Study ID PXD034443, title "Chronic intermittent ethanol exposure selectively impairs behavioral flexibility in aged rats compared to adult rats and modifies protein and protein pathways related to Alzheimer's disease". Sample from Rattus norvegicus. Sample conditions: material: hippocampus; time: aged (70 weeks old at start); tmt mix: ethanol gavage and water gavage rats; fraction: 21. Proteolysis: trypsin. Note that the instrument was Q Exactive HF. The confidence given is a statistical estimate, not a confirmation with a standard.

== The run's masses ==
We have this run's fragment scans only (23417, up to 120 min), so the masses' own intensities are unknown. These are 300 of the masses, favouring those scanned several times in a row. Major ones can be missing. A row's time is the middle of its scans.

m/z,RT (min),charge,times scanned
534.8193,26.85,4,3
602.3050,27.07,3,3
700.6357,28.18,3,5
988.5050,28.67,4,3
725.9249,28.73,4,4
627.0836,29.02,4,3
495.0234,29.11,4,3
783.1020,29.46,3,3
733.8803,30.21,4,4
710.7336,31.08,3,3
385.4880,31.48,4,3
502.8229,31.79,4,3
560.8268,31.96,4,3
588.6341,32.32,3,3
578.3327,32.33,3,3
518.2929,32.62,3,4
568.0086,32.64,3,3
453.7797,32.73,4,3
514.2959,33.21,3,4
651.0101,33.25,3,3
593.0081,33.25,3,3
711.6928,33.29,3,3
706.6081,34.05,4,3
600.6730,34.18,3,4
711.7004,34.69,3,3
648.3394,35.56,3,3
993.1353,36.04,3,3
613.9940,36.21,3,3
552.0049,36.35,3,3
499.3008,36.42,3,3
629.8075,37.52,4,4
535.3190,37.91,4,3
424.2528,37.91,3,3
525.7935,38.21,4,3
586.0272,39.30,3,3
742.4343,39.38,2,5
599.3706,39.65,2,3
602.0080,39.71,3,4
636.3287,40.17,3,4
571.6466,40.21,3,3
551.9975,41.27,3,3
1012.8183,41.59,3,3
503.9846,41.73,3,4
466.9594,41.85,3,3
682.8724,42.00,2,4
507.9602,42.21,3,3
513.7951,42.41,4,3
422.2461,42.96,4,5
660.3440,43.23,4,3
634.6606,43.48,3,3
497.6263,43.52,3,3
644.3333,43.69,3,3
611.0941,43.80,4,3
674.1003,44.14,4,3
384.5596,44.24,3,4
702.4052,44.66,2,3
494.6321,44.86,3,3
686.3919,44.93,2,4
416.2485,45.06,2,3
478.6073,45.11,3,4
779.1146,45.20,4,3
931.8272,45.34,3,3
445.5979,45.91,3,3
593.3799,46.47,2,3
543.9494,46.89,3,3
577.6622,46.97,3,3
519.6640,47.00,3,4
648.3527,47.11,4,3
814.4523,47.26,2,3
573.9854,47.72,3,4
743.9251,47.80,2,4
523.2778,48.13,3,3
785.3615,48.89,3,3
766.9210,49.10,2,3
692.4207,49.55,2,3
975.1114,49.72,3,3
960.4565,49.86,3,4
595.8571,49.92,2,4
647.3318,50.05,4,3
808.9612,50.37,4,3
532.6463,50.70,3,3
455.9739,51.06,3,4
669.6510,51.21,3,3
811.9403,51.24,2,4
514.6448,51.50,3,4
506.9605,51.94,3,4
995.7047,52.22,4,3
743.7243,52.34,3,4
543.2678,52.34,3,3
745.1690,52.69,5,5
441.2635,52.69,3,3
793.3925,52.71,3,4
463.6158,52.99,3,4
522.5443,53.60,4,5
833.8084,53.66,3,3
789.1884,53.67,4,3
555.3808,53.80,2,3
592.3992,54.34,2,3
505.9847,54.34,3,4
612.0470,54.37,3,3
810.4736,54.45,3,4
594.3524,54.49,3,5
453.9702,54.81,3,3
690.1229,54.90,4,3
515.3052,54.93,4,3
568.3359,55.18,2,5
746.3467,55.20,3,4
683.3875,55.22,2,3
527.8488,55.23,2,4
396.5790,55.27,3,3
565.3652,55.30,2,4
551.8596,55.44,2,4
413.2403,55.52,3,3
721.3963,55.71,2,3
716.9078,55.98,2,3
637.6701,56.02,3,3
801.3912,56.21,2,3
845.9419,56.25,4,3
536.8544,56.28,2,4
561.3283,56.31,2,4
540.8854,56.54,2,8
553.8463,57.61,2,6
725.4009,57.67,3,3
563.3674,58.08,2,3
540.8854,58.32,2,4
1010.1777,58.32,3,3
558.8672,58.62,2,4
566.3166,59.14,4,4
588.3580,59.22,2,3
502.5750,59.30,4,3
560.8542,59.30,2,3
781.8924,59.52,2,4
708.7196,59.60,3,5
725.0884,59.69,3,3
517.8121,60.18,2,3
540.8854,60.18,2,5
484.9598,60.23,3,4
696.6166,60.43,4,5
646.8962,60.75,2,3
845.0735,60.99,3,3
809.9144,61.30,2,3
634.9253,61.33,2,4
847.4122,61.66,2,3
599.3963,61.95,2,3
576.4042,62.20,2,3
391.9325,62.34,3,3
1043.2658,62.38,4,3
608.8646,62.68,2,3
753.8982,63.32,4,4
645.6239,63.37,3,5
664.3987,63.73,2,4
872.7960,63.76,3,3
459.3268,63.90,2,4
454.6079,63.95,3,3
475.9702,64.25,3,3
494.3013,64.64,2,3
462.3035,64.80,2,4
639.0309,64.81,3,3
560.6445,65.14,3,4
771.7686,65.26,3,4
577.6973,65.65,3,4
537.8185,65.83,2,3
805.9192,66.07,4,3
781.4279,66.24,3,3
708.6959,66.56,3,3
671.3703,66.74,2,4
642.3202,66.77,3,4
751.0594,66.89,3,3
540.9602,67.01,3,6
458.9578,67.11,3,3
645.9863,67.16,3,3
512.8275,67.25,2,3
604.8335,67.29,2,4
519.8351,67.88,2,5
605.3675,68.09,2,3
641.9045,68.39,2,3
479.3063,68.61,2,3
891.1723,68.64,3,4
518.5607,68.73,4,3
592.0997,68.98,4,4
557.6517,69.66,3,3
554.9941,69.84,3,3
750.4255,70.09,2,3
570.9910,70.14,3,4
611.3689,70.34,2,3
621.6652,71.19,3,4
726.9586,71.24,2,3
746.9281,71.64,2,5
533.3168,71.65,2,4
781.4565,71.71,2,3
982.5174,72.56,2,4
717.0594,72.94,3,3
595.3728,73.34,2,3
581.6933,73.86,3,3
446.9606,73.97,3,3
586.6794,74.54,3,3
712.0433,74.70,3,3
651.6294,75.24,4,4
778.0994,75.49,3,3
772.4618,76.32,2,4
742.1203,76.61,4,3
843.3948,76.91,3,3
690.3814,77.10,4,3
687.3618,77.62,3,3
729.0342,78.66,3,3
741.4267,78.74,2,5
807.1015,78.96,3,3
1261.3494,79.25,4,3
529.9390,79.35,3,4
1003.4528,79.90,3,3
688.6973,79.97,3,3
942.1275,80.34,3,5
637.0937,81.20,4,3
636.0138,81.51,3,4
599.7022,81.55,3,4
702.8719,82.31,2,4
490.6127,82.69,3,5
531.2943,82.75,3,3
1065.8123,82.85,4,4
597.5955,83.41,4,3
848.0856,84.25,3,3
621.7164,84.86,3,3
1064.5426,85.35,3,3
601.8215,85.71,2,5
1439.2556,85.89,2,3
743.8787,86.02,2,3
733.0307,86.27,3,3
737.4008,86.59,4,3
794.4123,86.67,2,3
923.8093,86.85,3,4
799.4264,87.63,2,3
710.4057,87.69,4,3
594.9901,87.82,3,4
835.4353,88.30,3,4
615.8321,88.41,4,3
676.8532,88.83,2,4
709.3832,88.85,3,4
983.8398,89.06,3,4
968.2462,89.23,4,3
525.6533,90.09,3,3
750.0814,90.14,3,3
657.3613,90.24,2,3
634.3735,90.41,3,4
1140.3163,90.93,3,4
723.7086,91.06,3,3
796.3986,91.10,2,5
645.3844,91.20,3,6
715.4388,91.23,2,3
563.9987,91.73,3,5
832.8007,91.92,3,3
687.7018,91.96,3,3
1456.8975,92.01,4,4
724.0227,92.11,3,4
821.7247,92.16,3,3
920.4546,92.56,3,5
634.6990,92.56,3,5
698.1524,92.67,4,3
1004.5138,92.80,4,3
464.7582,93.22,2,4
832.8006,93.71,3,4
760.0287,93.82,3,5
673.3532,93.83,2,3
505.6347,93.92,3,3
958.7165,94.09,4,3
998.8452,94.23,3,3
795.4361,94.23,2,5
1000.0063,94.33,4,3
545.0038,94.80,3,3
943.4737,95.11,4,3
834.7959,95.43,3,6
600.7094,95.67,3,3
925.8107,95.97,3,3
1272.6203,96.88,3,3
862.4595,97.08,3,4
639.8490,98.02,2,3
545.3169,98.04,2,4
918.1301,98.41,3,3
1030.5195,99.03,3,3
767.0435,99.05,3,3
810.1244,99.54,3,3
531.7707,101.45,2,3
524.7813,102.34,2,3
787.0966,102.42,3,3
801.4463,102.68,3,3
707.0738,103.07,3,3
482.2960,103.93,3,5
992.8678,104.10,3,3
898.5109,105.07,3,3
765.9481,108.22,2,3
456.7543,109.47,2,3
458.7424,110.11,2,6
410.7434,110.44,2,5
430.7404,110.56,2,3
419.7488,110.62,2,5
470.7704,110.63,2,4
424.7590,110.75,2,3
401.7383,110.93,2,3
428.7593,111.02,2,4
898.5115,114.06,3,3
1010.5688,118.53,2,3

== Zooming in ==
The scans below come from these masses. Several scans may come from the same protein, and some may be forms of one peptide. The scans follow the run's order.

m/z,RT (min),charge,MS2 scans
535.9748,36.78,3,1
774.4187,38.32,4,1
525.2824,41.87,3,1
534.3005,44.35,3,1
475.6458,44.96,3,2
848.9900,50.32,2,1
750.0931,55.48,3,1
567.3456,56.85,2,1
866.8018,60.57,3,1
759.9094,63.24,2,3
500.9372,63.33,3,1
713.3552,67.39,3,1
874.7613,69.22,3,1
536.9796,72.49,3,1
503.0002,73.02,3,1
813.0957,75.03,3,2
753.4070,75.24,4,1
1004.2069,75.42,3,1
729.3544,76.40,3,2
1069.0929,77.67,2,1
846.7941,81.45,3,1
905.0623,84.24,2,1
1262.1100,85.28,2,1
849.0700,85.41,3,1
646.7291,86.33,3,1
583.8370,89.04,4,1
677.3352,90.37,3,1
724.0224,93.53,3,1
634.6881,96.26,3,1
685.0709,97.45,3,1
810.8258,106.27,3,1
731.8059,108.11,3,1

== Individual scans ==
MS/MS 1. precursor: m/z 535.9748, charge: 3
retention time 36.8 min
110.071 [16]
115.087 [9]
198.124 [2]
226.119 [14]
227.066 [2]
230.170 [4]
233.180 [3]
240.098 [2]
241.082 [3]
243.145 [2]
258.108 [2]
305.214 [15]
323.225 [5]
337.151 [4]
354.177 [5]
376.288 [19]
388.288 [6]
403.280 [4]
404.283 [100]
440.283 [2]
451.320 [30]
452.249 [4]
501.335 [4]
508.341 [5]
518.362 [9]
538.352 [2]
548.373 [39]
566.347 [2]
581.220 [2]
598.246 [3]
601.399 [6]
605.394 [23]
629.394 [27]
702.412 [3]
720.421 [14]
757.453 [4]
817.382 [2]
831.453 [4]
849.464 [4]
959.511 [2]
Candidate peptides:
* [TMTpro]-VPQQEDGPK[TMTpro], near certain, 99%
Matched peaks: int PQ-CO 198.124; int PQ 226.119; int QE-H2O 240.098; int QE 258.108; cleaved tag 305.214; int PQQ 354.177; a_1 376.288; b_1 404.283; y_1 451.320; b_2 501.335; y_2 548.373; int PQQED 598.246; a_3 601.399; y_3 605.394; b_3 629.394; y_4-H2O 702.412; y_4 720.421; b_4 757.453; y_5-H2O 831.453; y_5 849.464; y_6-H2O 959.511

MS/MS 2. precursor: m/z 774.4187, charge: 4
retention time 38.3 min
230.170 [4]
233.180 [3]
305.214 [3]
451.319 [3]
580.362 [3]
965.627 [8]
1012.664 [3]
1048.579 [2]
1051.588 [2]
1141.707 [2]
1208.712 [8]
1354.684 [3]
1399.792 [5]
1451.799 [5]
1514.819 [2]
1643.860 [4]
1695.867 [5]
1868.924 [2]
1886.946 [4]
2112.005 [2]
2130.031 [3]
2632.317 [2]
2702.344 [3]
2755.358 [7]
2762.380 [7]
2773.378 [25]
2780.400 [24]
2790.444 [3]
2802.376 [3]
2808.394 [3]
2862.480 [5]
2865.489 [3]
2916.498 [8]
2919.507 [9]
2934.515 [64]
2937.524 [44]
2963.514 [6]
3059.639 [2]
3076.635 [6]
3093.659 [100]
Candidate peptides:
* [TMTpro]-LK[TMTpro]DQDQDEDEEEK[TMTpro]EK[TMTpro], very likely, 90%
Matched peaks: cleaved tag 305.214; y_1 451.319; y_2 580.362; b_3 965.627; y_3 1012.664; y_4 1141.707; b_5 1208.712; y_6 1399.792; b_7 1451.799; y_7 1514.819; y_8 1643.860; b_9 1695.867; y_10-H2O 1868.924; y_10 1886.946; y_12-H2O 2112.005; y_12 2130.031

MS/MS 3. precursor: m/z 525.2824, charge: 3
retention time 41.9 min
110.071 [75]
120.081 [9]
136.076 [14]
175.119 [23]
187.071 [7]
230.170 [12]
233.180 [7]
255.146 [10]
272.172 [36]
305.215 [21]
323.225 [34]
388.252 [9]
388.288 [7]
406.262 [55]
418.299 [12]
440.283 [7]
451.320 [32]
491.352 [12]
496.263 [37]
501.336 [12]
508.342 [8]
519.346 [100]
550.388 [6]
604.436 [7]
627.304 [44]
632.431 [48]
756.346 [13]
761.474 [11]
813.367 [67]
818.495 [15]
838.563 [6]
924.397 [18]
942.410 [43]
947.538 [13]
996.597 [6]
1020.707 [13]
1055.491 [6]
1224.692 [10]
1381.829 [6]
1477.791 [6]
Candidate peptides:
* [TMTpro]-TLLEGEMSHPR, near certain, 99%
Matched peaks: immonium H 110.071; y_1 175.119; int EG 187.071; y_2-NH3 255.146; y_2 272.172; cleaved tag 305.215; b_1 406.262; a_2 491.352; y_4 496.263; b_2-H2O 501.336; b_2 519.346; a_3 604.436; y_5 627.304; b_3 632.431; y_6 756.346; b_4 761.474; y_7 813.367; b_5 818.495; y_8-H2O 924.397; y_8 942.410; b_6 947.538; y_9 1055.491

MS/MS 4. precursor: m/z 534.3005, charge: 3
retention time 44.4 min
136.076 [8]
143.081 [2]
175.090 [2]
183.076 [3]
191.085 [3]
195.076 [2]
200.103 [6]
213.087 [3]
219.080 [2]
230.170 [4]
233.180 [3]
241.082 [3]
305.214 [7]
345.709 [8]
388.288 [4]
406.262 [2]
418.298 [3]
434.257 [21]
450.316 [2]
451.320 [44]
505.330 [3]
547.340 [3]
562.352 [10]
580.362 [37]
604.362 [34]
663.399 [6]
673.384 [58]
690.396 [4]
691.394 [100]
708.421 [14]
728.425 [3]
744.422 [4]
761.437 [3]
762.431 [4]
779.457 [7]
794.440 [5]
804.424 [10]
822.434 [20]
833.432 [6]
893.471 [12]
Candidate peptides:
* [TMTpro]-EVASMAQEK[TMTpro], near certain, 99%
Matched peaks: int SM-CO 191.085; int AQ 200.103; int SM 219.080; cleaved tag 305.214; y_3-H2O++ 345.709; a_1 406.262; b_1 434.257; y_1 451.320; a_2 505.330; y_2-H2O 562.352; y_2 580.362; b_3 604.362; a_4 663.399; b_4-H2O 673.384; b_4 691.394; y_3 708.421; y_4-NH3 762.431; y_4 779.457; a_5 794.440; b_5-H2O 804.424; b_5 822.434; b_6 893.471

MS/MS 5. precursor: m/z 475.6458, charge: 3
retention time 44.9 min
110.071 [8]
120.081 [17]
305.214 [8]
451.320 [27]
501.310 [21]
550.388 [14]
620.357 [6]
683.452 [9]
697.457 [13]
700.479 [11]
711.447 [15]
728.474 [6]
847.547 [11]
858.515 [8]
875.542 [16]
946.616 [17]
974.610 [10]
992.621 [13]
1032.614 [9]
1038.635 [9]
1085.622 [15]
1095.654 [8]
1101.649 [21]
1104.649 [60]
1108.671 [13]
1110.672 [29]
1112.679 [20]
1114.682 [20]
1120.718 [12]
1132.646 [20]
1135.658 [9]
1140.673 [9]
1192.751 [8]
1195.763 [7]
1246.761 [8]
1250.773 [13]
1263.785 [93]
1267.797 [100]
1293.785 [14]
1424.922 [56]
Candidate peptides:
* [TMTpro]-RGPIFVK[TMTpro], near certain, 98%
Matched peaks: immonium F 120.081; cleaved tag 305.214; y_1 451.320; b_2-NH3 501.310; y_2 550.388; y_3 697.457; a_4 700.479; b_4-NH3 711.447; b_4 728.474; a_5 847.547; b_5-NH3 858.515; b_5 875.542; a_6 946.616; b_6 974.610; precursor 1424.922

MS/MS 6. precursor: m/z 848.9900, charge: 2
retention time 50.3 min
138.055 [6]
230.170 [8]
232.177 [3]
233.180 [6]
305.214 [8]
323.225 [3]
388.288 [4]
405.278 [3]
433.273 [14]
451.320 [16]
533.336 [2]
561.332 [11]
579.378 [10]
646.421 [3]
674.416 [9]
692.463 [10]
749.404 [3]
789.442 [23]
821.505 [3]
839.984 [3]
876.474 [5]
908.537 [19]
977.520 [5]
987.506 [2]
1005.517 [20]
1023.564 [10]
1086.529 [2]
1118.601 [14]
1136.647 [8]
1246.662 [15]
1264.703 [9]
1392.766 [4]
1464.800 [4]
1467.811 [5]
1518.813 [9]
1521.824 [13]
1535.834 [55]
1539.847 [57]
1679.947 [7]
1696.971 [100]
Candidate peptides:
* [TMTpro]-QQLDSELQK[TMTpro], near certain, 99%
Matched peaks: cleaved tag 305.214; a_1 405.278; b_1 433.273; y_1 451.320; a_2 533.336; b_2 561.332; y_2 579.378; a_3 646.421; b_3 674.416; y_3 692.463; b_4 789.442; y_4 821.505; precursor-H2O++ 839.984; b_5 876.474; y_5 908.537; a_6 977.520; b_6-H2O 987.506; b_6 1005.517; y_6 1023.564; b_7 1118.601; y_7 1136.647; b_8 1246.662; y_8 1264.703; precursor 1696.971

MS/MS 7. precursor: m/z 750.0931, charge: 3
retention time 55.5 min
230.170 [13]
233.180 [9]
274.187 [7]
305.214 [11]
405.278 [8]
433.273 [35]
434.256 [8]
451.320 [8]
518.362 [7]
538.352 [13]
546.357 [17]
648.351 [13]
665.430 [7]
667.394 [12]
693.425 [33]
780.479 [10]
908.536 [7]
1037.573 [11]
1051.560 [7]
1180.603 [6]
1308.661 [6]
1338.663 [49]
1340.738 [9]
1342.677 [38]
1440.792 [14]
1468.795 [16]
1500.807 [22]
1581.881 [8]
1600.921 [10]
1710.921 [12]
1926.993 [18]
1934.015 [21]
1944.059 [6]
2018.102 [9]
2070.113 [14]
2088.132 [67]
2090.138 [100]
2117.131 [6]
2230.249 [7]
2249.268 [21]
Candidate peptides:
* [TMTpro]-EVDK[TMTpro]MEQLESK[TMTpro], near certain, 99%
Matched peaks: cleaved tag 305.214; b_1 434.256; y_1 451.320; y_2 538.352; b_3 648.351; y_3 667.394; y_4 780.479; y_5 908.536; y_6 1037.573; b_6 1340.738; a_7 1440.792; b_7 1468.795; b_8 1581.881; y_8 1600.921; b_9 1710.921

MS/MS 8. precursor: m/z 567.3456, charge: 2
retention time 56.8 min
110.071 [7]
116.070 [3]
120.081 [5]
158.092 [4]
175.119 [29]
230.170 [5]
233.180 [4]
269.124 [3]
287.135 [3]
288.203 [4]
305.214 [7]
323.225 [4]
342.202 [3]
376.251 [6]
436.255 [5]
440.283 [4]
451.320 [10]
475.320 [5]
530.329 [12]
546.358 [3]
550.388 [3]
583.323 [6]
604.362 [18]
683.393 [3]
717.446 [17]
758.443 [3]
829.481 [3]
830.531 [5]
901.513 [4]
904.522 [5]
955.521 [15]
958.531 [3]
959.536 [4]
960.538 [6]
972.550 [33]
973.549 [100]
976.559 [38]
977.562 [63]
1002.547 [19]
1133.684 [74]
Candidate peptides:
* [TMTpro]-AVELLER, toss-up, 50%
* [TMTpro]-AVEILER, toss-up, 50%
These differ only by I and L, which have the same mass.
Matched peaks for the leading candidate: y_1-NH3 158.092; y_1 175.119; y_2-NH3 287.135; cleaved tag 305.214; b_1 376.251; b_2 475.320; y_4 530.329; b_3 604.362; b_4 717.446; y_6 758.443; b_5 830.531; precursor 1133.684

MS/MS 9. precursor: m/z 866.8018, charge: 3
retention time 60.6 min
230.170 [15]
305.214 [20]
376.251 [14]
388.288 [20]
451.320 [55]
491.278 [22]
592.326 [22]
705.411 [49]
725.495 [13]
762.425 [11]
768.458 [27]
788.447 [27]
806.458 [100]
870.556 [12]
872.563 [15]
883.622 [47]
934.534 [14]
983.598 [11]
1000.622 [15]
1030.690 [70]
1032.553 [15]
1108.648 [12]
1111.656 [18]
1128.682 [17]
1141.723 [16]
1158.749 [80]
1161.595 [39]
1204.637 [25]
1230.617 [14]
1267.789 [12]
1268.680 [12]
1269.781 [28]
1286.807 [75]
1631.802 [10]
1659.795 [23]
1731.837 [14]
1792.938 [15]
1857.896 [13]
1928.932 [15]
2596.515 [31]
Candidate peptides:
* [TMTpro]-ADTLTPEEC[Trioxidation]QQFK[TMTpro]K[TMTpro], very likely, 90%
Matched peaks: cleaved tag 305.214; b_1 376.251; y_1 451.320; b_2 491.278; b_3 592.326; b_4 705.411; b_5-H2O 788.447; b_5 806.458; y_2 883.622; y_3 1030.690; b_7 1032.553; y_4-NH3 1141.723; y_4 1158.749; b_8 1161.595; y_5-NH3 1269.781; y_5 1286.807; y_9 1792.938

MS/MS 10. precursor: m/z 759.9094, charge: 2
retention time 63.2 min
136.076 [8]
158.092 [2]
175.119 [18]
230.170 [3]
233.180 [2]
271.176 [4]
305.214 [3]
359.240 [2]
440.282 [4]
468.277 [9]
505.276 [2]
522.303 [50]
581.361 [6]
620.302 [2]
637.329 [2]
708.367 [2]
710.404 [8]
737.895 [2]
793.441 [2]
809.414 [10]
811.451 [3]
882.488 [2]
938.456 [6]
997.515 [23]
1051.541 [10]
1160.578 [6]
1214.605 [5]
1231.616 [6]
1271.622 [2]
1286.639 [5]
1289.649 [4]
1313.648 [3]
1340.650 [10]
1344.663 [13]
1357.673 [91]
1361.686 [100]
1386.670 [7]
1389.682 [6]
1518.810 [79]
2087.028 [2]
Candidate peptides:
* [TMTpro]-YLETADYAIR, near certain, 99%
Matched peaks: immonium Y 136.076; y_1-NH3 158.092; y_1 175.119; y_2-NH3 271.176; cleaved tag 305.214; y_3 359.240; a_1 440.282; b_1 468.277; y_4-NH3 505.276; y_4 522.303; b_2 581.361; y_5-NH3 620.302; y_5 637.329; y_6 708.367; b_3 710.404; b_4-H2O 793.441; y_7 809.414; b_4 811.451; b_5 882.488; y_8 938.456; b_6 997.515; y_9 1051.541; b_7 1160.578; b_8 1231.616; precursor 1518.810

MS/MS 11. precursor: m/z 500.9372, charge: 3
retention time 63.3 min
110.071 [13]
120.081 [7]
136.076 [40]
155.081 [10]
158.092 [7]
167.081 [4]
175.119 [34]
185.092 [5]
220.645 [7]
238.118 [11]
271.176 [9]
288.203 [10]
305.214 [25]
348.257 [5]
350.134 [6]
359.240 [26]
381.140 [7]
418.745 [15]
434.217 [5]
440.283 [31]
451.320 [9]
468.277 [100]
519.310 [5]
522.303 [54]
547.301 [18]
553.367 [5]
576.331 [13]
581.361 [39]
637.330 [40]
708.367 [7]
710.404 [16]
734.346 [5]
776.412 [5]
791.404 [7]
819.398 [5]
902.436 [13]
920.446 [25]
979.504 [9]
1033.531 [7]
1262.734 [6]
Relative to scan 10, the neutral mass is about 18.01 Da lighter. Recurring here: scan 10's b_1, b_2, b_3, y_1, y_3, y_4, y_5 and y_6. Moved by the same mass: that scan's b_6 to 979.504, y_7 to 791.404, y_8 to 920.446, y_9 to 1033.531.
Candidate peptides:
* [TMTpro]-YLET[Dehydrated]ADYAIR, very likely, 90%
Matched peaks: immonium Y 136.076; int T[Dehydrated]A 155.081; y_1-NH3 158.092; y_1 175.119; y_2-NH3 271.176; y_2 288.203; cleaved tag 305.214; int ADY 350.134; y_3 359.240; a_1 440.283; b_1 468.277; y_4 522.303; a_2 553.367; b_2 581.361; y_5 637.330; y_6 708.367; b_3 710.404; y_7 791.404; y_8-H2O 902.436; y_8 920.446; b_6 979.504; y_9 1033.531

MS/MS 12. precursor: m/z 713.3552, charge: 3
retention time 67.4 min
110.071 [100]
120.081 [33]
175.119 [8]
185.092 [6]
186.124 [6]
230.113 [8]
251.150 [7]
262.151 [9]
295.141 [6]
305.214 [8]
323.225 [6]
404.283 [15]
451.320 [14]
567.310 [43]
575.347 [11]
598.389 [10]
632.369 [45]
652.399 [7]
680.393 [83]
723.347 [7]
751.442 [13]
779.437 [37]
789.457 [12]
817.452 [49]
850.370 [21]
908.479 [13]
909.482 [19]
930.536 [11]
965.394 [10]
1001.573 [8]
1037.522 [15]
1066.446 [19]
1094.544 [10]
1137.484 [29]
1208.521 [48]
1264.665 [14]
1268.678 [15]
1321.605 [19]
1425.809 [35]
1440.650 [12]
Candidate peptides:
* [TMTpro]-FDLHLAATDEGC[Carbamidomethyl]LESR, near certain, 99%
Matched peaks: immonium H 110.071; immonium F 120.081; y_1 175.119; int LH 251.150; y_2 262.151; cleaved tag 305.214; b_2 567.310; a_3 652.399; b_3 680.393; a_4 789.457; b_4 817.452; y_7 850.370; b_5 930.536; y_8 965.394; b_6 1001.573; y_9 1066.446; y_10 1137.484; y_11 1208.521; y_12 1321.605; y_13-H2O 1440.650

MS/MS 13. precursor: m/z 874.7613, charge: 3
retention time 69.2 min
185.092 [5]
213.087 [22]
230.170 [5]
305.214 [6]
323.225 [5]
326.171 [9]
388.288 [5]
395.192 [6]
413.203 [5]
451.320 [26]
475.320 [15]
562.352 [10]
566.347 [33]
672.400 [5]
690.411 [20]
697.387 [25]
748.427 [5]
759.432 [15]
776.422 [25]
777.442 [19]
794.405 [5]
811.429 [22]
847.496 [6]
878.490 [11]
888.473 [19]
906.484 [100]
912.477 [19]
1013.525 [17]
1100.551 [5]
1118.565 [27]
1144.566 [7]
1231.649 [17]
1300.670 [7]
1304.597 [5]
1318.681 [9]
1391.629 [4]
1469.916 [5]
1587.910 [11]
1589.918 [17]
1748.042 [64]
Candidate peptides:
* [TMTpro]-GISQSEPDLSC[Carbamidomethyl]MTTNMDK[TMTpro], near certain, 99%
Matched peaks: int PD-CO 185.092; int PD 213.087; cleaved tag 305.214; int PDL 326.171; int PDLS 413.203; y_1 451.320; b_2 475.320; b_3 562.352; y_2 566.347; b_4-H2O 672.400; b_4 690.411; y_3 697.387; b_5-H2O 759.432; b_5 777.442; y_4-NH3 794.405; y_4 811.429; a_6 878.490; b_6-H2O 888.473; b_6 906.484; y_5 912.477; y_6 1013.525; b_8-H2O 1100.551; b_8 1118.565; y_7 1144.566; b_9 1231.649; b_10-H2O 1300.670; y_8 1304.597; b_10 1318.681; y_9 1391.629

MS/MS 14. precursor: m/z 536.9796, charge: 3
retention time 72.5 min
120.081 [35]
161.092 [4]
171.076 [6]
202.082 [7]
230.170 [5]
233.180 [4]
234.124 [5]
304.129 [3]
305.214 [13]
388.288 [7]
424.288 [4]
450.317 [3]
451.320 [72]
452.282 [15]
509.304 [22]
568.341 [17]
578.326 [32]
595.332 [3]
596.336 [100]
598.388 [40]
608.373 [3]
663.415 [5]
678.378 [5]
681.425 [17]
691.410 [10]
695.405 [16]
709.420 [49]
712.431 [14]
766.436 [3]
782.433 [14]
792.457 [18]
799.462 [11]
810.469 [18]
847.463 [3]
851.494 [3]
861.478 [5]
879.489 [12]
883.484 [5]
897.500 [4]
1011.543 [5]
Candidate peptides:
* [TMTpro]-FGSLTSNFK[TMTpro], near certain, 99%
Matched peaks: immonium F 120.081; int SN 202.082; cleaved tag 305.214; a_1 424.288; y_1 451.320; b_1 452.282; b_2 509.304; a_3 568.341; b_3-H2O 578.326; b_3 596.336; y_2 598.388; a_4 681.425; b_4-H2O 691.410; y_3-NH3 695.405; b_4 709.420; y_3 712.431; y_4-NH3 782.433; b_5-H2O 792.457; y_4 799.462; b_5 810.469; b_6-H2O 879.489; y_5-NH3 883.484; b_6 897.500; b_7 1011.543

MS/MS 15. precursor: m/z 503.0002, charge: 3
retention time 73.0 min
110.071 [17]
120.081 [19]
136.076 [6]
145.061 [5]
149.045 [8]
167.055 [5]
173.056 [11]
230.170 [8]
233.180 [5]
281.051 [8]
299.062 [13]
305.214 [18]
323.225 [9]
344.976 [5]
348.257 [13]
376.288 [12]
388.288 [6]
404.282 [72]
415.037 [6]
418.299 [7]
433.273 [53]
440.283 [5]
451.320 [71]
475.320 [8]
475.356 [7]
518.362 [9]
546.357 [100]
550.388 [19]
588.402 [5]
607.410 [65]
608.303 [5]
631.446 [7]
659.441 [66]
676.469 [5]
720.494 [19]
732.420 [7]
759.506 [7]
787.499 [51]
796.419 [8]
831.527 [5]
Candidate peptides:
* [TMTpro]-QLLQIGVK[TMTpro], near certain, 99%
Matched peaks: cleaved tag 305.214; b_1 433.273; y_1 451.320; a_2 518.362; b_2 546.357; y_2 550.388; y_3 607.410; a_3 631.446; b_3 659.441; y_4 720.494; a_4 759.506; b_4 787.499; y_5-NH3 831.527

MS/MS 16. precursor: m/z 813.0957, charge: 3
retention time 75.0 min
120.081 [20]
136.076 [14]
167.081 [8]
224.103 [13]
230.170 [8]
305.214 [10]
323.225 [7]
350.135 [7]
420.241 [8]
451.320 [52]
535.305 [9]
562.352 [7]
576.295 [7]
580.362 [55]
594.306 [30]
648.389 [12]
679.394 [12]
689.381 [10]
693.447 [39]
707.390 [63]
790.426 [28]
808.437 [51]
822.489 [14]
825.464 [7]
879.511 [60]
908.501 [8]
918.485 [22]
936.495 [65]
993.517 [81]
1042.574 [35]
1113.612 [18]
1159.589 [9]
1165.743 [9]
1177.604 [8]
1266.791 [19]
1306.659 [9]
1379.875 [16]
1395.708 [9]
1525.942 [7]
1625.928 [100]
Candidate peptides:
* [TMTpro]-DSSITQGPSFAYGELEK[TMTpro], near certain, 99%
Matched peaks: immonium F 120.081; immonium Y 136.076; cleaved tag 305.214; int YGE 350.135; b_1 420.241; y_1 451.320; y_2-H2O 562.352; b_3-H2O 576.295; y_2 580.362; b_3 594.306; a_4 679.394; b_4-H2O 689.381; y_3 693.447; b_4 707.390; b_5-H2O 790.426; b_5 808.437; y_4 822.489; y_5 879.511; a_6 908.501; b_6-H2O 918.485; b_6 936.495; b_7 993.517; y_6 1042.574; y_7 1113.612; b_9-H2O 1159.589; b_9 1177.604; b_10-H2O 1306.659; b_11 1395.708

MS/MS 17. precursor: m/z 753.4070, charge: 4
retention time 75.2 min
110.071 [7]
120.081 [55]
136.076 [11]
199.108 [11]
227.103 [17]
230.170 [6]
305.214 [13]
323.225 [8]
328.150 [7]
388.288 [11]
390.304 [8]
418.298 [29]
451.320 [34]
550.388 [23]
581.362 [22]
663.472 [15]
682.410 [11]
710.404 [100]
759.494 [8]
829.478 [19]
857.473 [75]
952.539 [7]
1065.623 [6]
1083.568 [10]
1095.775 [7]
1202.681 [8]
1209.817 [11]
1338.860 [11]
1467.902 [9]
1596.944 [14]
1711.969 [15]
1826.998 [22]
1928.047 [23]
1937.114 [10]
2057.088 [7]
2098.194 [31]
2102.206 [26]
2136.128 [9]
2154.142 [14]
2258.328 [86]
Candidate peptides:
* [TMTpro]-IYEFPETDDEEENK[TMTpro]LVK[TMTpro], near certain, 99%
Matched peaks: immonium F 120.081; immonium Y 136.076; int PE-CO 199.108; int PE 227.103; cleaved tag 305.214; int PET 328.150; a_1 390.304; b_1 418.298; y_1 451.320; y_2 550.388; b_2 581.362; y_3 663.472; a_3 682.410; b_3 710.404; a_4 829.478; b_4 857.473; b_6 1083.568; y_4 1095.775; y_5 1209.817; y_6 1338.860; y_7 1467.902; y_8 1596.944; y_9 1711.969; y_10 1826.998; y_11 1928.047; y_12 2057.088; y_13-H2O 2136.128; y_13 2154.142

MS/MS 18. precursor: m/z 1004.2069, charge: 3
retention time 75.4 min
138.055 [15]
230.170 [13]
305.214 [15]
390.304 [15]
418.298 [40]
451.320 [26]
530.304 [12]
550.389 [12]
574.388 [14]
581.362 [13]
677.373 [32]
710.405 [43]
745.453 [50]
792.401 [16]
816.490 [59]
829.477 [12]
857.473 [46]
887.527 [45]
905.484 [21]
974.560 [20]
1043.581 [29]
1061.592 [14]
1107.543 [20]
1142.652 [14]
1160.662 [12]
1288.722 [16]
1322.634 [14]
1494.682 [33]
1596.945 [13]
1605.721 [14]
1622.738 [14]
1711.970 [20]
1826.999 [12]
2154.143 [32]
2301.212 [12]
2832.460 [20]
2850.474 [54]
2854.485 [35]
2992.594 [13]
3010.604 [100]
Same neutral mass as scan 17, at another charge and at about the same time. Recurring here: that scan's b_3, b_4, y_1, y_2, y_8, y_9, y_10 and y_13.
Candidate peptides:
* [TMTpro]-IYEFPETDDEEENK[TMTpro]LVK[TMTpro], near certain, 99%
Matched peaks: cleaved tag 305.214; a_1 390.304; b_1 418.298; y_1 451.320; y_2 550.389; b_2 581.362; b_3 710.405; a_4 829.477; b_4 857.473; y_10-NH3++ 905.484; y_8 1596.945; y_9 1711.970; y_10 1826.999; y_13 2154.143; y_14 2301.212; precursor 3010.604

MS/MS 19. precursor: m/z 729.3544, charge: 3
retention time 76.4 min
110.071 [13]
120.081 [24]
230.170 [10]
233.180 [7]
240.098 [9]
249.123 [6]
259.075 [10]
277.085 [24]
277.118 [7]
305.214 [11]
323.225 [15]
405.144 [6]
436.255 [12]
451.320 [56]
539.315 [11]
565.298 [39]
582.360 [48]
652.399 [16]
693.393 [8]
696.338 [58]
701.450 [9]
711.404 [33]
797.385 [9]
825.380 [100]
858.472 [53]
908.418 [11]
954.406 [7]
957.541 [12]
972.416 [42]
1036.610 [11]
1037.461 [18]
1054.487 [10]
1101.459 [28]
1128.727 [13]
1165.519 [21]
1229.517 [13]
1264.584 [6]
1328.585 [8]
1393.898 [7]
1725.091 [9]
Candidate peptides:
* [TMTpro]-MEMEM[Oxidation]EQVFEMK[TMTpro], near certain, 99%
Matched peaks: immonium F 120.081; int FE-CO 249.123; int EM[Oxidation]-H2O 259.075; int EM[Oxidation] 277.085; int FE 277.118; cleaved tag 305.214; int M[Oxidation]EQ 405.144; b_1 436.255; y_1 451.320; b_2 565.298; y_2 582.360; y_3-H2O 693.393; b_3 696.338; y_3 711.404; a_4 797.385; b_4 825.380; y_4 858.472; b_5-CH4SO 908.418; b_5-H2O 954.406; y_5 957.541; b_5 972.416; b_6-CH4SO 1037.461; b_6 1101.459; b_7-CH4SO 1165.519; b_7 1229.517; b_8-CH4SO 1264.584; b_8 1328.585

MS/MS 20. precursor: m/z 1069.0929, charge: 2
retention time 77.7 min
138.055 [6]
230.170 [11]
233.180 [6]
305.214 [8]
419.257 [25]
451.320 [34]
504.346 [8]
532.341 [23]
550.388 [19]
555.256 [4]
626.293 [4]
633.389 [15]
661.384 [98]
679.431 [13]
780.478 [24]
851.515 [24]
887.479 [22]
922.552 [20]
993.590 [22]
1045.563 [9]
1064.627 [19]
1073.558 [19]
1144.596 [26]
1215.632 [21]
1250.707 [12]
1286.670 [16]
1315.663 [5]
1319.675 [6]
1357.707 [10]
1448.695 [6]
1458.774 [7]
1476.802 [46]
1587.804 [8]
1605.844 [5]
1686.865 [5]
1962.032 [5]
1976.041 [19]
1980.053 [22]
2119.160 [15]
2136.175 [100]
Candidate peptides:
* [TMTpro]-NLEPEWAAAATEVK[TMTpro], near certain, 99%
Matched peaks: cleaved tag 305.214; b_1 419.257; y_1 451.320; a_2 504.346; b_2 532.341; y_2 550.388; int PEWAA 555.256; int PEWAAA 626.293; a_3 633.389; b_3 661.384; y_3 679.431; y_4 780.478; y_5 851.515; b_5 887.479; y_6 922.552; y_7 993.590; a_6 1045.563; y_8 1064.627; b_6 1073.558; b_7 1144.596; b_8 1215.632; y_9 1250.707; b_9 1286.670; b_10 1357.707; y_11 1476.802; b_12 1587.804; y_12 1605.844; b_13 1686.865

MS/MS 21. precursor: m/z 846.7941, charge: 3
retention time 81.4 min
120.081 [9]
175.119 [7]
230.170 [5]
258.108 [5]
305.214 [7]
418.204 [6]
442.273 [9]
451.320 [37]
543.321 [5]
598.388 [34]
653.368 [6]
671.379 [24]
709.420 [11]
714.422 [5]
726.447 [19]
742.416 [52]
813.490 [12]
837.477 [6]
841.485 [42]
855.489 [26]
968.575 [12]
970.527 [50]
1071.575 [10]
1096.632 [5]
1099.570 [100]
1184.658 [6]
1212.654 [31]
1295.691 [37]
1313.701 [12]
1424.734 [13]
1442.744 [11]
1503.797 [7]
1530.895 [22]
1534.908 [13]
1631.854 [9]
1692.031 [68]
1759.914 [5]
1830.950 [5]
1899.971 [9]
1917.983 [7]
Candidate peptides:
* [TMTpro]-HTQAVEELTEQLEQFK[TMTpro], near certain, 99%
Matched peaks: immonium F 120.081; int EQ 258.108; cleaved tag 305.214; b_1 442.273; y_1 451.320; b_2 543.321; y_2 598.388; b_3-H2O 653.368; b_3 671.379; y_3-NH3 709.420; a_4 714.422; y_3 726.447; b_4 742.416; a_5 813.490; y_4-H2O 837.477; b_5 841.485; y_4 855.489; y_5 968.575; b_6 970.527; a_7 1071.575; y_6 1096.632; b_7 1099.570; a_8 1184.658; b_8 1212.654; b_9-H2O 1295.691; b_9 1313.701; b_10-H2O 1424.734; b_10 1442.744

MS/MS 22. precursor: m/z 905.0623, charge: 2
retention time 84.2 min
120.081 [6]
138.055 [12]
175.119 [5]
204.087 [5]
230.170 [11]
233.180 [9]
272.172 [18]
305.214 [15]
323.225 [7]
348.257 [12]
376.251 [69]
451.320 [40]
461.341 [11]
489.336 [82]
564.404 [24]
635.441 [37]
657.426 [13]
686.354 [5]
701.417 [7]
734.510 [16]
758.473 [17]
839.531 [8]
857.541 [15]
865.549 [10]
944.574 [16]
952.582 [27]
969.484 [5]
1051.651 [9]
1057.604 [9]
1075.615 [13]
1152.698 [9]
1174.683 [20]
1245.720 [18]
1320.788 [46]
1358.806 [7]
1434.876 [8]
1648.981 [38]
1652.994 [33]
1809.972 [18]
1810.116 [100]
Candidate peptides:
* [TMTpro]-ALPATVSMVALK[TMTpro], near certain, 99%
Matched peaks: cleaved tag 305.214; a_1 348.257; b_1 376.251; y_1 451.320; a_2 461.341; b_2 489.336; y_2 564.404; y_3 635.441; b_4 657.426; y_4 734.510; b_5 758.473; b_6-H2O 839.531; b_6 857.541; y_5 865.549; b_7 944.574; y_6 952.582; y_7 1051.651; b_8-H2O 1057.604; b_8 1075.615; y_8 1152.698; b_9 1174.683; b_10 1245.720; y_10 1320.788; b_11 1358.806

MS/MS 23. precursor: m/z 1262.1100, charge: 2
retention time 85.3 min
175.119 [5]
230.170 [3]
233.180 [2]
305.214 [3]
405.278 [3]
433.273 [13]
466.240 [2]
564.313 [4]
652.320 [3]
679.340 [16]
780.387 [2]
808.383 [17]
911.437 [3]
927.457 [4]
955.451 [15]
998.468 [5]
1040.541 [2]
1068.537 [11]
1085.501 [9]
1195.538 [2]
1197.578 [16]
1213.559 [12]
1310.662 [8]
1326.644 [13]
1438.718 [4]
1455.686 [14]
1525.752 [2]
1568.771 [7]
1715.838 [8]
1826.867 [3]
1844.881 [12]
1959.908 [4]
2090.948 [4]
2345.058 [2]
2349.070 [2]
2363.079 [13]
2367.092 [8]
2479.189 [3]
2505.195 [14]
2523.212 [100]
Candidate peptides:
* [TMTpro]-QMDEFIEIQSSTGTWYQR, near certain, 99%
Matched peaks: y_1 175.119; cleaved tag 305.214; a_1 405.278; b_1 433.273; y_3 466.240; b_2 564.313; y_4 652.320; b_3 679.340; a_4 780.387; b_4 808.383; y_7 911.437; a_5 927.457; b_5 955.451; y_8 998.468; a_6 1040.541; b_6 1068.537; y_9 1085.501; y_10-H2O 1195.538; b_7 1197.578; y_10 1213.559; b_8 1310.662; y_11 1326.644; b_9 1438.718; y_12 1455.686; b_10 1525.752; y_13 1568.771; y_14 1715.838; y_15-H2O 1826.867; y_15 1844.881; y_16 1959.908; y_17 2090.948; precursor 2523.212

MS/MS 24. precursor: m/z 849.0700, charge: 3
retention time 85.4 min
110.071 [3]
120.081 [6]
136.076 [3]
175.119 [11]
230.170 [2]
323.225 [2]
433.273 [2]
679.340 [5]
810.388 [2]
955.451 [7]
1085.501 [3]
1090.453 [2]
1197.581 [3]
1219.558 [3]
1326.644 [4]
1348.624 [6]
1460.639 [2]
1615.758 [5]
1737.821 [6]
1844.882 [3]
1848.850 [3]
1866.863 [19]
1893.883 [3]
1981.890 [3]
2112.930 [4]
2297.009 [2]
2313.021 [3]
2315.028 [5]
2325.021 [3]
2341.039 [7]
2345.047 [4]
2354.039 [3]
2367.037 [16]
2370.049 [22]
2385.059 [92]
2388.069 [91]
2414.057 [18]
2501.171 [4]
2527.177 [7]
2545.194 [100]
Relative to scan 23, the neutral mass is about 21.98 Da heavier. The peaks in common include scan 23's b_1, b_3, b_5, y_1, y_9 and y_11. Shifted by that mass: that scan's b_7 to 1219.558, y_14 to 1737.821, y_15 to 1866.863, y_16 to 1981.890, y_17 to 2112.930.
Candidate peptides:
* [TMTpro]-QMDEFIEIQSSTGTWYQR with a sodium ion in place of a proton (+21.982 Da); the site is not settled, very likely, 90%
Matched peaks: immonium F 120.081; immonium Y 136.076; y_1 175.119; b_1 433.273; b_3 679.340; y_6 810.388; b_5 955.451; y_9 1085.501; b_7 1219.558; y_11 1326.644; y_12-NH3 1460.639; y_14 1737.821; y_15-H2O 1848.850; y_15 1866.863; b_14 1893.883; y_16 1981.890; y_17 2112.930; b_17-NH3 2354.039; precursor 2545.194

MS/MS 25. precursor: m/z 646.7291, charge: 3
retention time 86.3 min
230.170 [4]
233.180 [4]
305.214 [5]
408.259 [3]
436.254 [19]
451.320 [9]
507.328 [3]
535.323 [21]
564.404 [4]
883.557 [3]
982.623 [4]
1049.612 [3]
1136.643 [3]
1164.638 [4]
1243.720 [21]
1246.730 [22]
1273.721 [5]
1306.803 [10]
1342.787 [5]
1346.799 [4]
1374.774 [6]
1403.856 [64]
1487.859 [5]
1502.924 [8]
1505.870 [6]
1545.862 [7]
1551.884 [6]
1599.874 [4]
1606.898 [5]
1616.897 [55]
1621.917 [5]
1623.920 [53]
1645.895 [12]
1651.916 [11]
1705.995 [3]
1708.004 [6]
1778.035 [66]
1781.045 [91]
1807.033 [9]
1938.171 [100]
Candidate peptides: no peptide assigned

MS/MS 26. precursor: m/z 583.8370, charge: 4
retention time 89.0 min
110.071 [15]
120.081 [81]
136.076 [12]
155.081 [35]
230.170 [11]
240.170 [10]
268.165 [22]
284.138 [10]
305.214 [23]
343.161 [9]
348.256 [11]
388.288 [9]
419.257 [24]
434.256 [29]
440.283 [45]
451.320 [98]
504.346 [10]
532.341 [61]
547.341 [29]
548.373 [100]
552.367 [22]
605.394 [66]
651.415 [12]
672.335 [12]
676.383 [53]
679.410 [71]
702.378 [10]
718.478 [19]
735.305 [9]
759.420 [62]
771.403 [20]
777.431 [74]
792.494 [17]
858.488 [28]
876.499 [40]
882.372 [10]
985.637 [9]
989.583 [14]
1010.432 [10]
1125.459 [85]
Candidate peptides:
* [TMTpro]-ELETVLNDEPGLLGPK[TMTpro], near certain, 99%
Matched peaks: int PG 155.081; int PGL 268.165; cleaved tag 305.214; int LND 343.161; b_1 434.256; y_1 451.320; b_2 547.341; y_2 548.373; y_3 605.394; b_3 676.383; y_4 718.478; b_4-H2O 759.420; b_4 777.431; b_5-H2O 858.488; b_5 876.499; y_7 985.637; b_6 989.583

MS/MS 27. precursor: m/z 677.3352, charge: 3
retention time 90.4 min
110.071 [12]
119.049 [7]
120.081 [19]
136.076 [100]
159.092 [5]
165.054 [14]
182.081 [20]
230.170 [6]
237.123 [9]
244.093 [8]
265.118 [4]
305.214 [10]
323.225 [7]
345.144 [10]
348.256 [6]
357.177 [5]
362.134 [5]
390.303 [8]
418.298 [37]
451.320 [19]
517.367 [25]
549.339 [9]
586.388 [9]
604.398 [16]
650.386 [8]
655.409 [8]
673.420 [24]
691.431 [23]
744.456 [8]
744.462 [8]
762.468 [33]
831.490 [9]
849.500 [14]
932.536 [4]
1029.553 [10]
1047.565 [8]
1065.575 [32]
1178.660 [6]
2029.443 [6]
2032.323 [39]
Candidate peptides:
* [TMTpro]-IVSSASTDLQDYTYY, near certain, 99%
Matched peaks: immonium Y 136.076; y_1 182.081; int YT-CO 237.123; int QD 244.093; int YT 265.118; cleaved tag 305.214; y_2 345.144; int DLQ 357.177; a_1 390.303; b_1 418.298; b_2 517.367; b_3-H2O 586.388; b_3 604.398; b_4-H2O 673.420; b_4 691.431; b_5-H2O 744.456; b_5 762.468; b_6-H2O 831.490; b_6 849.500; b_7-H2O 932.536; b_8-H2O 1047.565; b_8 1065.575; b_9 1178.660

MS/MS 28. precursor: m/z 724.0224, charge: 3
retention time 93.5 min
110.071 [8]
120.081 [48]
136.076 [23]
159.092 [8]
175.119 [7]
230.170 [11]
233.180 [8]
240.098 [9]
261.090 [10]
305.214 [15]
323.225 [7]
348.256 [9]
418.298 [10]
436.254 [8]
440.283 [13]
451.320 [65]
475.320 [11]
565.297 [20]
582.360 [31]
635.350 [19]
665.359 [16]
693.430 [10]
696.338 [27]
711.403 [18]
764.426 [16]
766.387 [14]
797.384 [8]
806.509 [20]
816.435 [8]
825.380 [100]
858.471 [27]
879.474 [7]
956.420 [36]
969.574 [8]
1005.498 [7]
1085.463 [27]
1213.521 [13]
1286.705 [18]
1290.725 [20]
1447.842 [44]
Relative to scan 19, this peptide measures about 16.00 Da lighter. Recurring here: scan 19's b_1, b_2, b_3, b_4, y_1, y_2, y_3 and y_4. Moved by the same mass: scan 19's b_5 to 956.420, b_6 to 1085.463, b_7 to 1213.521.
Candidate peptides:
* [TMTpro]-MEMEMEQVFEMK[TMTpro], near certain, 99%
Matched peaks: immonium F 120.081; int EM 261.090; cleaved tag 305.214; b_1 436.254; y_1 451.320; b_2 565.297; y_2 582.360; b_3 696.338; y_3 711.403; a_4 797.384; b_4 825.380; y_4 858.471; b_5 956.420; b_6 1085.463; b_7 1213.521

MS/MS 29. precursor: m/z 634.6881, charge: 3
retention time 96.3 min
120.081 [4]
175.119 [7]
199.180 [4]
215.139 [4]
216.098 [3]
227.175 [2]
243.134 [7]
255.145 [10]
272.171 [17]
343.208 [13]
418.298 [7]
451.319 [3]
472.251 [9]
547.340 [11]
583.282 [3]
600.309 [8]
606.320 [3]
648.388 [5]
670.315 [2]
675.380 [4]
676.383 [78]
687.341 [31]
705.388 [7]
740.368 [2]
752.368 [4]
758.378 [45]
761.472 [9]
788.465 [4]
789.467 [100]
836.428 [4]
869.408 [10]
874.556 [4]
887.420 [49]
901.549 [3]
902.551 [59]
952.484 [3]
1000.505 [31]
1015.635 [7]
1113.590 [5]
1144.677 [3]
Candidate peptides:
* [TMTpro]-LEELLLEASQEAPR, near certain, 99%
Matched peaks: y_1 175.119; int LL-CO 199.180; int EL-CO 215.139; int SQ 216.098; int LL 227.175; int EL 243.134; y_2-NH3 255.145; y_2 272.171; y_3 343.208; b_1 418.298; y_4 472.251; b_2 547.340; y_5-NH3 583.282; y_5 600.309; a_3 648.388; y_6-NH3 670.315; b_3 676.383; y_6 687.341; y_7-H2O 740.368; y_7 758.378; a_4 761.472; b_4 789.467; y_8-H2O 869.408; a_5 874.556; y_8 887.420; b_5 902.551; y_9 1000.505; b_6 1015.635; y_10 1113.590; b_7 1144.677

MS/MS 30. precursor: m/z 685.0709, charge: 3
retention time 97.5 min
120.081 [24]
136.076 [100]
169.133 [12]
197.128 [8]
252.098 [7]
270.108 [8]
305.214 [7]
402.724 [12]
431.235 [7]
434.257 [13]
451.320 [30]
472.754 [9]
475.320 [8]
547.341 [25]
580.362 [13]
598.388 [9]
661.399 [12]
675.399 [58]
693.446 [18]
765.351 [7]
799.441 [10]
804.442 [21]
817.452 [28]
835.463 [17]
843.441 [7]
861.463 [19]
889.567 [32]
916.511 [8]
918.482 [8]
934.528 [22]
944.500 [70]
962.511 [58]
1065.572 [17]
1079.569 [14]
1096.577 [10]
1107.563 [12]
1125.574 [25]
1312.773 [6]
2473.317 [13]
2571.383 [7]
Candidate peptides:
* [TMTpro]-GLWSSVMVPVLEK[TMTpro], near certain, 99%
Matched peaks: cleaved tag 305.214; y_1 451.320; b_2 475.320; y_2 580.362; b_3 661.399; y_3 693.446; b_5-H2O 817.452; b_5 835.463; y_5 889.567; b_6 934.528; b_7 1065.572

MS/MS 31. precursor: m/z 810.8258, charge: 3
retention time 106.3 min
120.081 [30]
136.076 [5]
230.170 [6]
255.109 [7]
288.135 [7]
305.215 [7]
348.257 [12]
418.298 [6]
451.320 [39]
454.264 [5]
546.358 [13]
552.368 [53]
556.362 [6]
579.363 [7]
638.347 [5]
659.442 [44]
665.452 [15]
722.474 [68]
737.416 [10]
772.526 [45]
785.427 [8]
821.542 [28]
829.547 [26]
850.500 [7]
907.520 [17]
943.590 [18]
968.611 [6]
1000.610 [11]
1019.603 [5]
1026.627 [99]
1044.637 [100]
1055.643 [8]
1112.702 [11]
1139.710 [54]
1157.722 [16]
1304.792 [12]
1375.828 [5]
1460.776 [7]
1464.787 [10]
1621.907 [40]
Candidate peptides:
* [TMTpro]-LGAILGNTIFASFVGITK[TMTpro], near certain, 99%
Matched peaks: immonium F 120.081; cleaved tag 305.215; b_1 418.298; y_1 451.320; b_3 546.358; y_2 552.368; b_4 659.442; y_3 665.452; y_4 722.474; b_5 772.526; y_5 821.542; b_6 829.547; b_7 943.590; y_6 968.611; b_8-H2O 1026.627; b_8 1044.637; y_7 1055.643; b_9-H2O 1139.710; b_9 1157.722; b_10 1304.792; b_11 1375.828

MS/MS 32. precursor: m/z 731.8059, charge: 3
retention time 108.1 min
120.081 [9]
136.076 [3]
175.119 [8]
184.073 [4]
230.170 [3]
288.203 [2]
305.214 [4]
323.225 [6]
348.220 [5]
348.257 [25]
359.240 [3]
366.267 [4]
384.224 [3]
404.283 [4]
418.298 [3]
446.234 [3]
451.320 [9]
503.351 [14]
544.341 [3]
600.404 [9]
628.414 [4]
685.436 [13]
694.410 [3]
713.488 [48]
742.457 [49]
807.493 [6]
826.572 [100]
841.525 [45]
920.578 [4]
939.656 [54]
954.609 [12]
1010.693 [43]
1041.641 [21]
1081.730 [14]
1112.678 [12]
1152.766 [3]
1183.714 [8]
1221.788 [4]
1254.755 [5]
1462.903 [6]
Candidate peptides:
* [TMTpro]-VVPILLAAASLVGGGLVALR, near certain, 99%
Matched peaks: y_1 175.119; y_2 288.203; cleaved tag 305.214; y_3 359.240; b_1 404.283; b_2 503.351; b_3 600.404; y_6 628.414; y_7 685.436; b_4 713.488; y_8 742.457; b_5 826.572; y_9 841.525; b_6 939.656; y_10 954.609; b_7 1010.693; y_11 1041.641; b_8 1081.730; y_12 1112.678; b_9 1152.766; y_13 1183.714; b_10-H2O 1221.788; y_14 1254.755; y_16-H2O 1462.903

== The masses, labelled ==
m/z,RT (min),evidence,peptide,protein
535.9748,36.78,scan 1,[TMTpro]-VPQQEDGPK[TMTpro],Gtf2f1
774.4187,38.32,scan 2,[TMTpro]-LK[TMTpro]DQDQDEDEEEK[TMTpro]EK[TMTpro],Gtf2f1
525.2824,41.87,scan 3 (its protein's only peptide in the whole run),[TMTpro]-TLLEGEMSHPR,Lrp1b (rests on one peptide)
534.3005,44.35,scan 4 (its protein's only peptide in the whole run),[TMTpro]-EVASMAQEK[TMTpro],Bckdhb (rests on one peptide)
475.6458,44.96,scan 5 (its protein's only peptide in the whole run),[TMTpro]-RGPIFVK[TMTpro],Adcy3 (rests on one peptide)
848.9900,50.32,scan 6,[TMTpro]-QQLDSELQK[TMTpro],Cacna1e
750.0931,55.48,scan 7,[TMTpro]-EVDK[TMTpro]MEQLESK[TMTpro],Plekhg5
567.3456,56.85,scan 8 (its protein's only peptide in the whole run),[TMTpro]-AVELLER (I or L uncertain),Lin7b (rests on one peptide)
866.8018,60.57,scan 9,[TMTpro]-ADTLTPEEC[Trioxidation]QQFK[TMTpro]K[TMTpro],Septin7
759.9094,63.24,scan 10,[TMTpro]-YLETADYAIR,Ap2a1
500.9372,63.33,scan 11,[TMTpro]-YLET[Dehydrated]ADYAIR,Ap2a1
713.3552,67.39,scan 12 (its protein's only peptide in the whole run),[TMTpro]-FDLHLAATDEGC[Carbamidomethyl]LESR,Krt222 (rests on one peptide)
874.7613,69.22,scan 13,[TMTpro]-GISQSEPDLSC[Carbamidomethyl]MTTNMDK[TMTpro],Cacna1e
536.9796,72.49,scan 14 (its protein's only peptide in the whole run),[TMTpro]-FGSLTSNFK[TMTpro],Fga (rests on one peptide)
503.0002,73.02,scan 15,[TMTpro]-QLLQIGVK[TMTpro],Ap2a1
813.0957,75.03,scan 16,[TMTpro]-DSSITQGPSFAYGELEK[TMTpro],Myh11
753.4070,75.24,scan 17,[TMTpro]-IYEFPETDDEEENK[TMTpro]LVK[TMTpro],Septin7
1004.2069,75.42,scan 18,[TMTpro]-IYEFPETDDEEENK[TMTpro]LVK[TMTpro],Septin7
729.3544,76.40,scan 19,[TMTpro]-MEMEM[Oxidation]EQVFEMK[TMTpro],Septin7
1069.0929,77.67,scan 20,[TMTpro]-NLEPEWAAAATEVK[TMTpro],Pdia6
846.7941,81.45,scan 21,[TMTpro]-HTQAVEELTEQLEQFK[TMTpro],Myh11
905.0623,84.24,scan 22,[TMTpro]-ALPATVSMVALK[TMTpro],Sv2b
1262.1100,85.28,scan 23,[TMTpro]-QMDEFIEIQSSTGTWYQR,Sv2b
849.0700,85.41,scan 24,"[TMTpro]-QMDEFIEIQSSTGTWYQR and a sodium ion in place of a proton (+21.982 Da), position not fixed by the fragments",Sv2b
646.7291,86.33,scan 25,unknown,-
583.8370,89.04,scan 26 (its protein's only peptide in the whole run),[TMTpro]-ELETVLNDEPGLLGPK[TMTpro],Nckap1l (rests on one peptide)
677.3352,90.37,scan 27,[TMTpro]-IVSSASTDLQDYTYY,Ap2a1
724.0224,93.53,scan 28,[TMTpro]-MEMEMEQVFEMK[TMTpro],Septin7
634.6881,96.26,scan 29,[TMTpro]-LEELLLEASQEAPR,Ppp1r37
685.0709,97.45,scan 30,[TMTpro]-GLWSSVMVPVLEK[TMTpro],Plekhg5
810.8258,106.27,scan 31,[TMTpro]-LGAILGNTIFASFVGITK[TMTpro],Sv2b
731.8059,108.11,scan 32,[TMTpro]-VVPILLAAASLVGGGLVALR,Sv2b

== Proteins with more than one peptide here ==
- Scans 1 and 2: 2 peptides of General transcription factor IIF subunit 1 (Gtf2f1, Q6AY96). These scans cover residues 182-196 and 291-299 of its 508 residues.
- Scans 6 and 13: 2 peptides of Voltage-dependent R-type calcium channel subunit alpha-1E (Cacna1e, Q07652). These scans cover residues 997-1014 and 1781-1789 of its 2222 residues.
- Scans 7 and 30: 2 peptides of Pleckstrin homology domain-containing family G member 5 (Plekhg5, Q6RFZ7). These scans cover residues 302-312 and 432-444 of its 1039 residues.
- Scans 9, 17, 18, 19 and 28: 3 peptides of Septin-7 (Septin7, Q9WVC0). These scans cover residues 195-208, 221-237 and 352-363 of its 436 residues.
- Scans 10, 11, 15 and 27: 3 peptides of AP-2 complex subunit alpha (Ap2a1, A0A8I6A4J2). These scans cover residues 271-285, 447-456 and 794-801 of its 1017 residues.
- Scans 16 and 21: 2 peptides of Myosin heavy chain 11 (Myh11, A0A8I5ZNN9). These scans cover residues 207-223 and 1208-1223 of its 1980 residues.
- Scans 22, 23, 24, 31 and 32: 4 peptides of Synaptic vesicle glycoprotein 2B (Sv2b, Q63564). These scans cover residues 284-295, 345-362 and 636-673 of its 683 residues.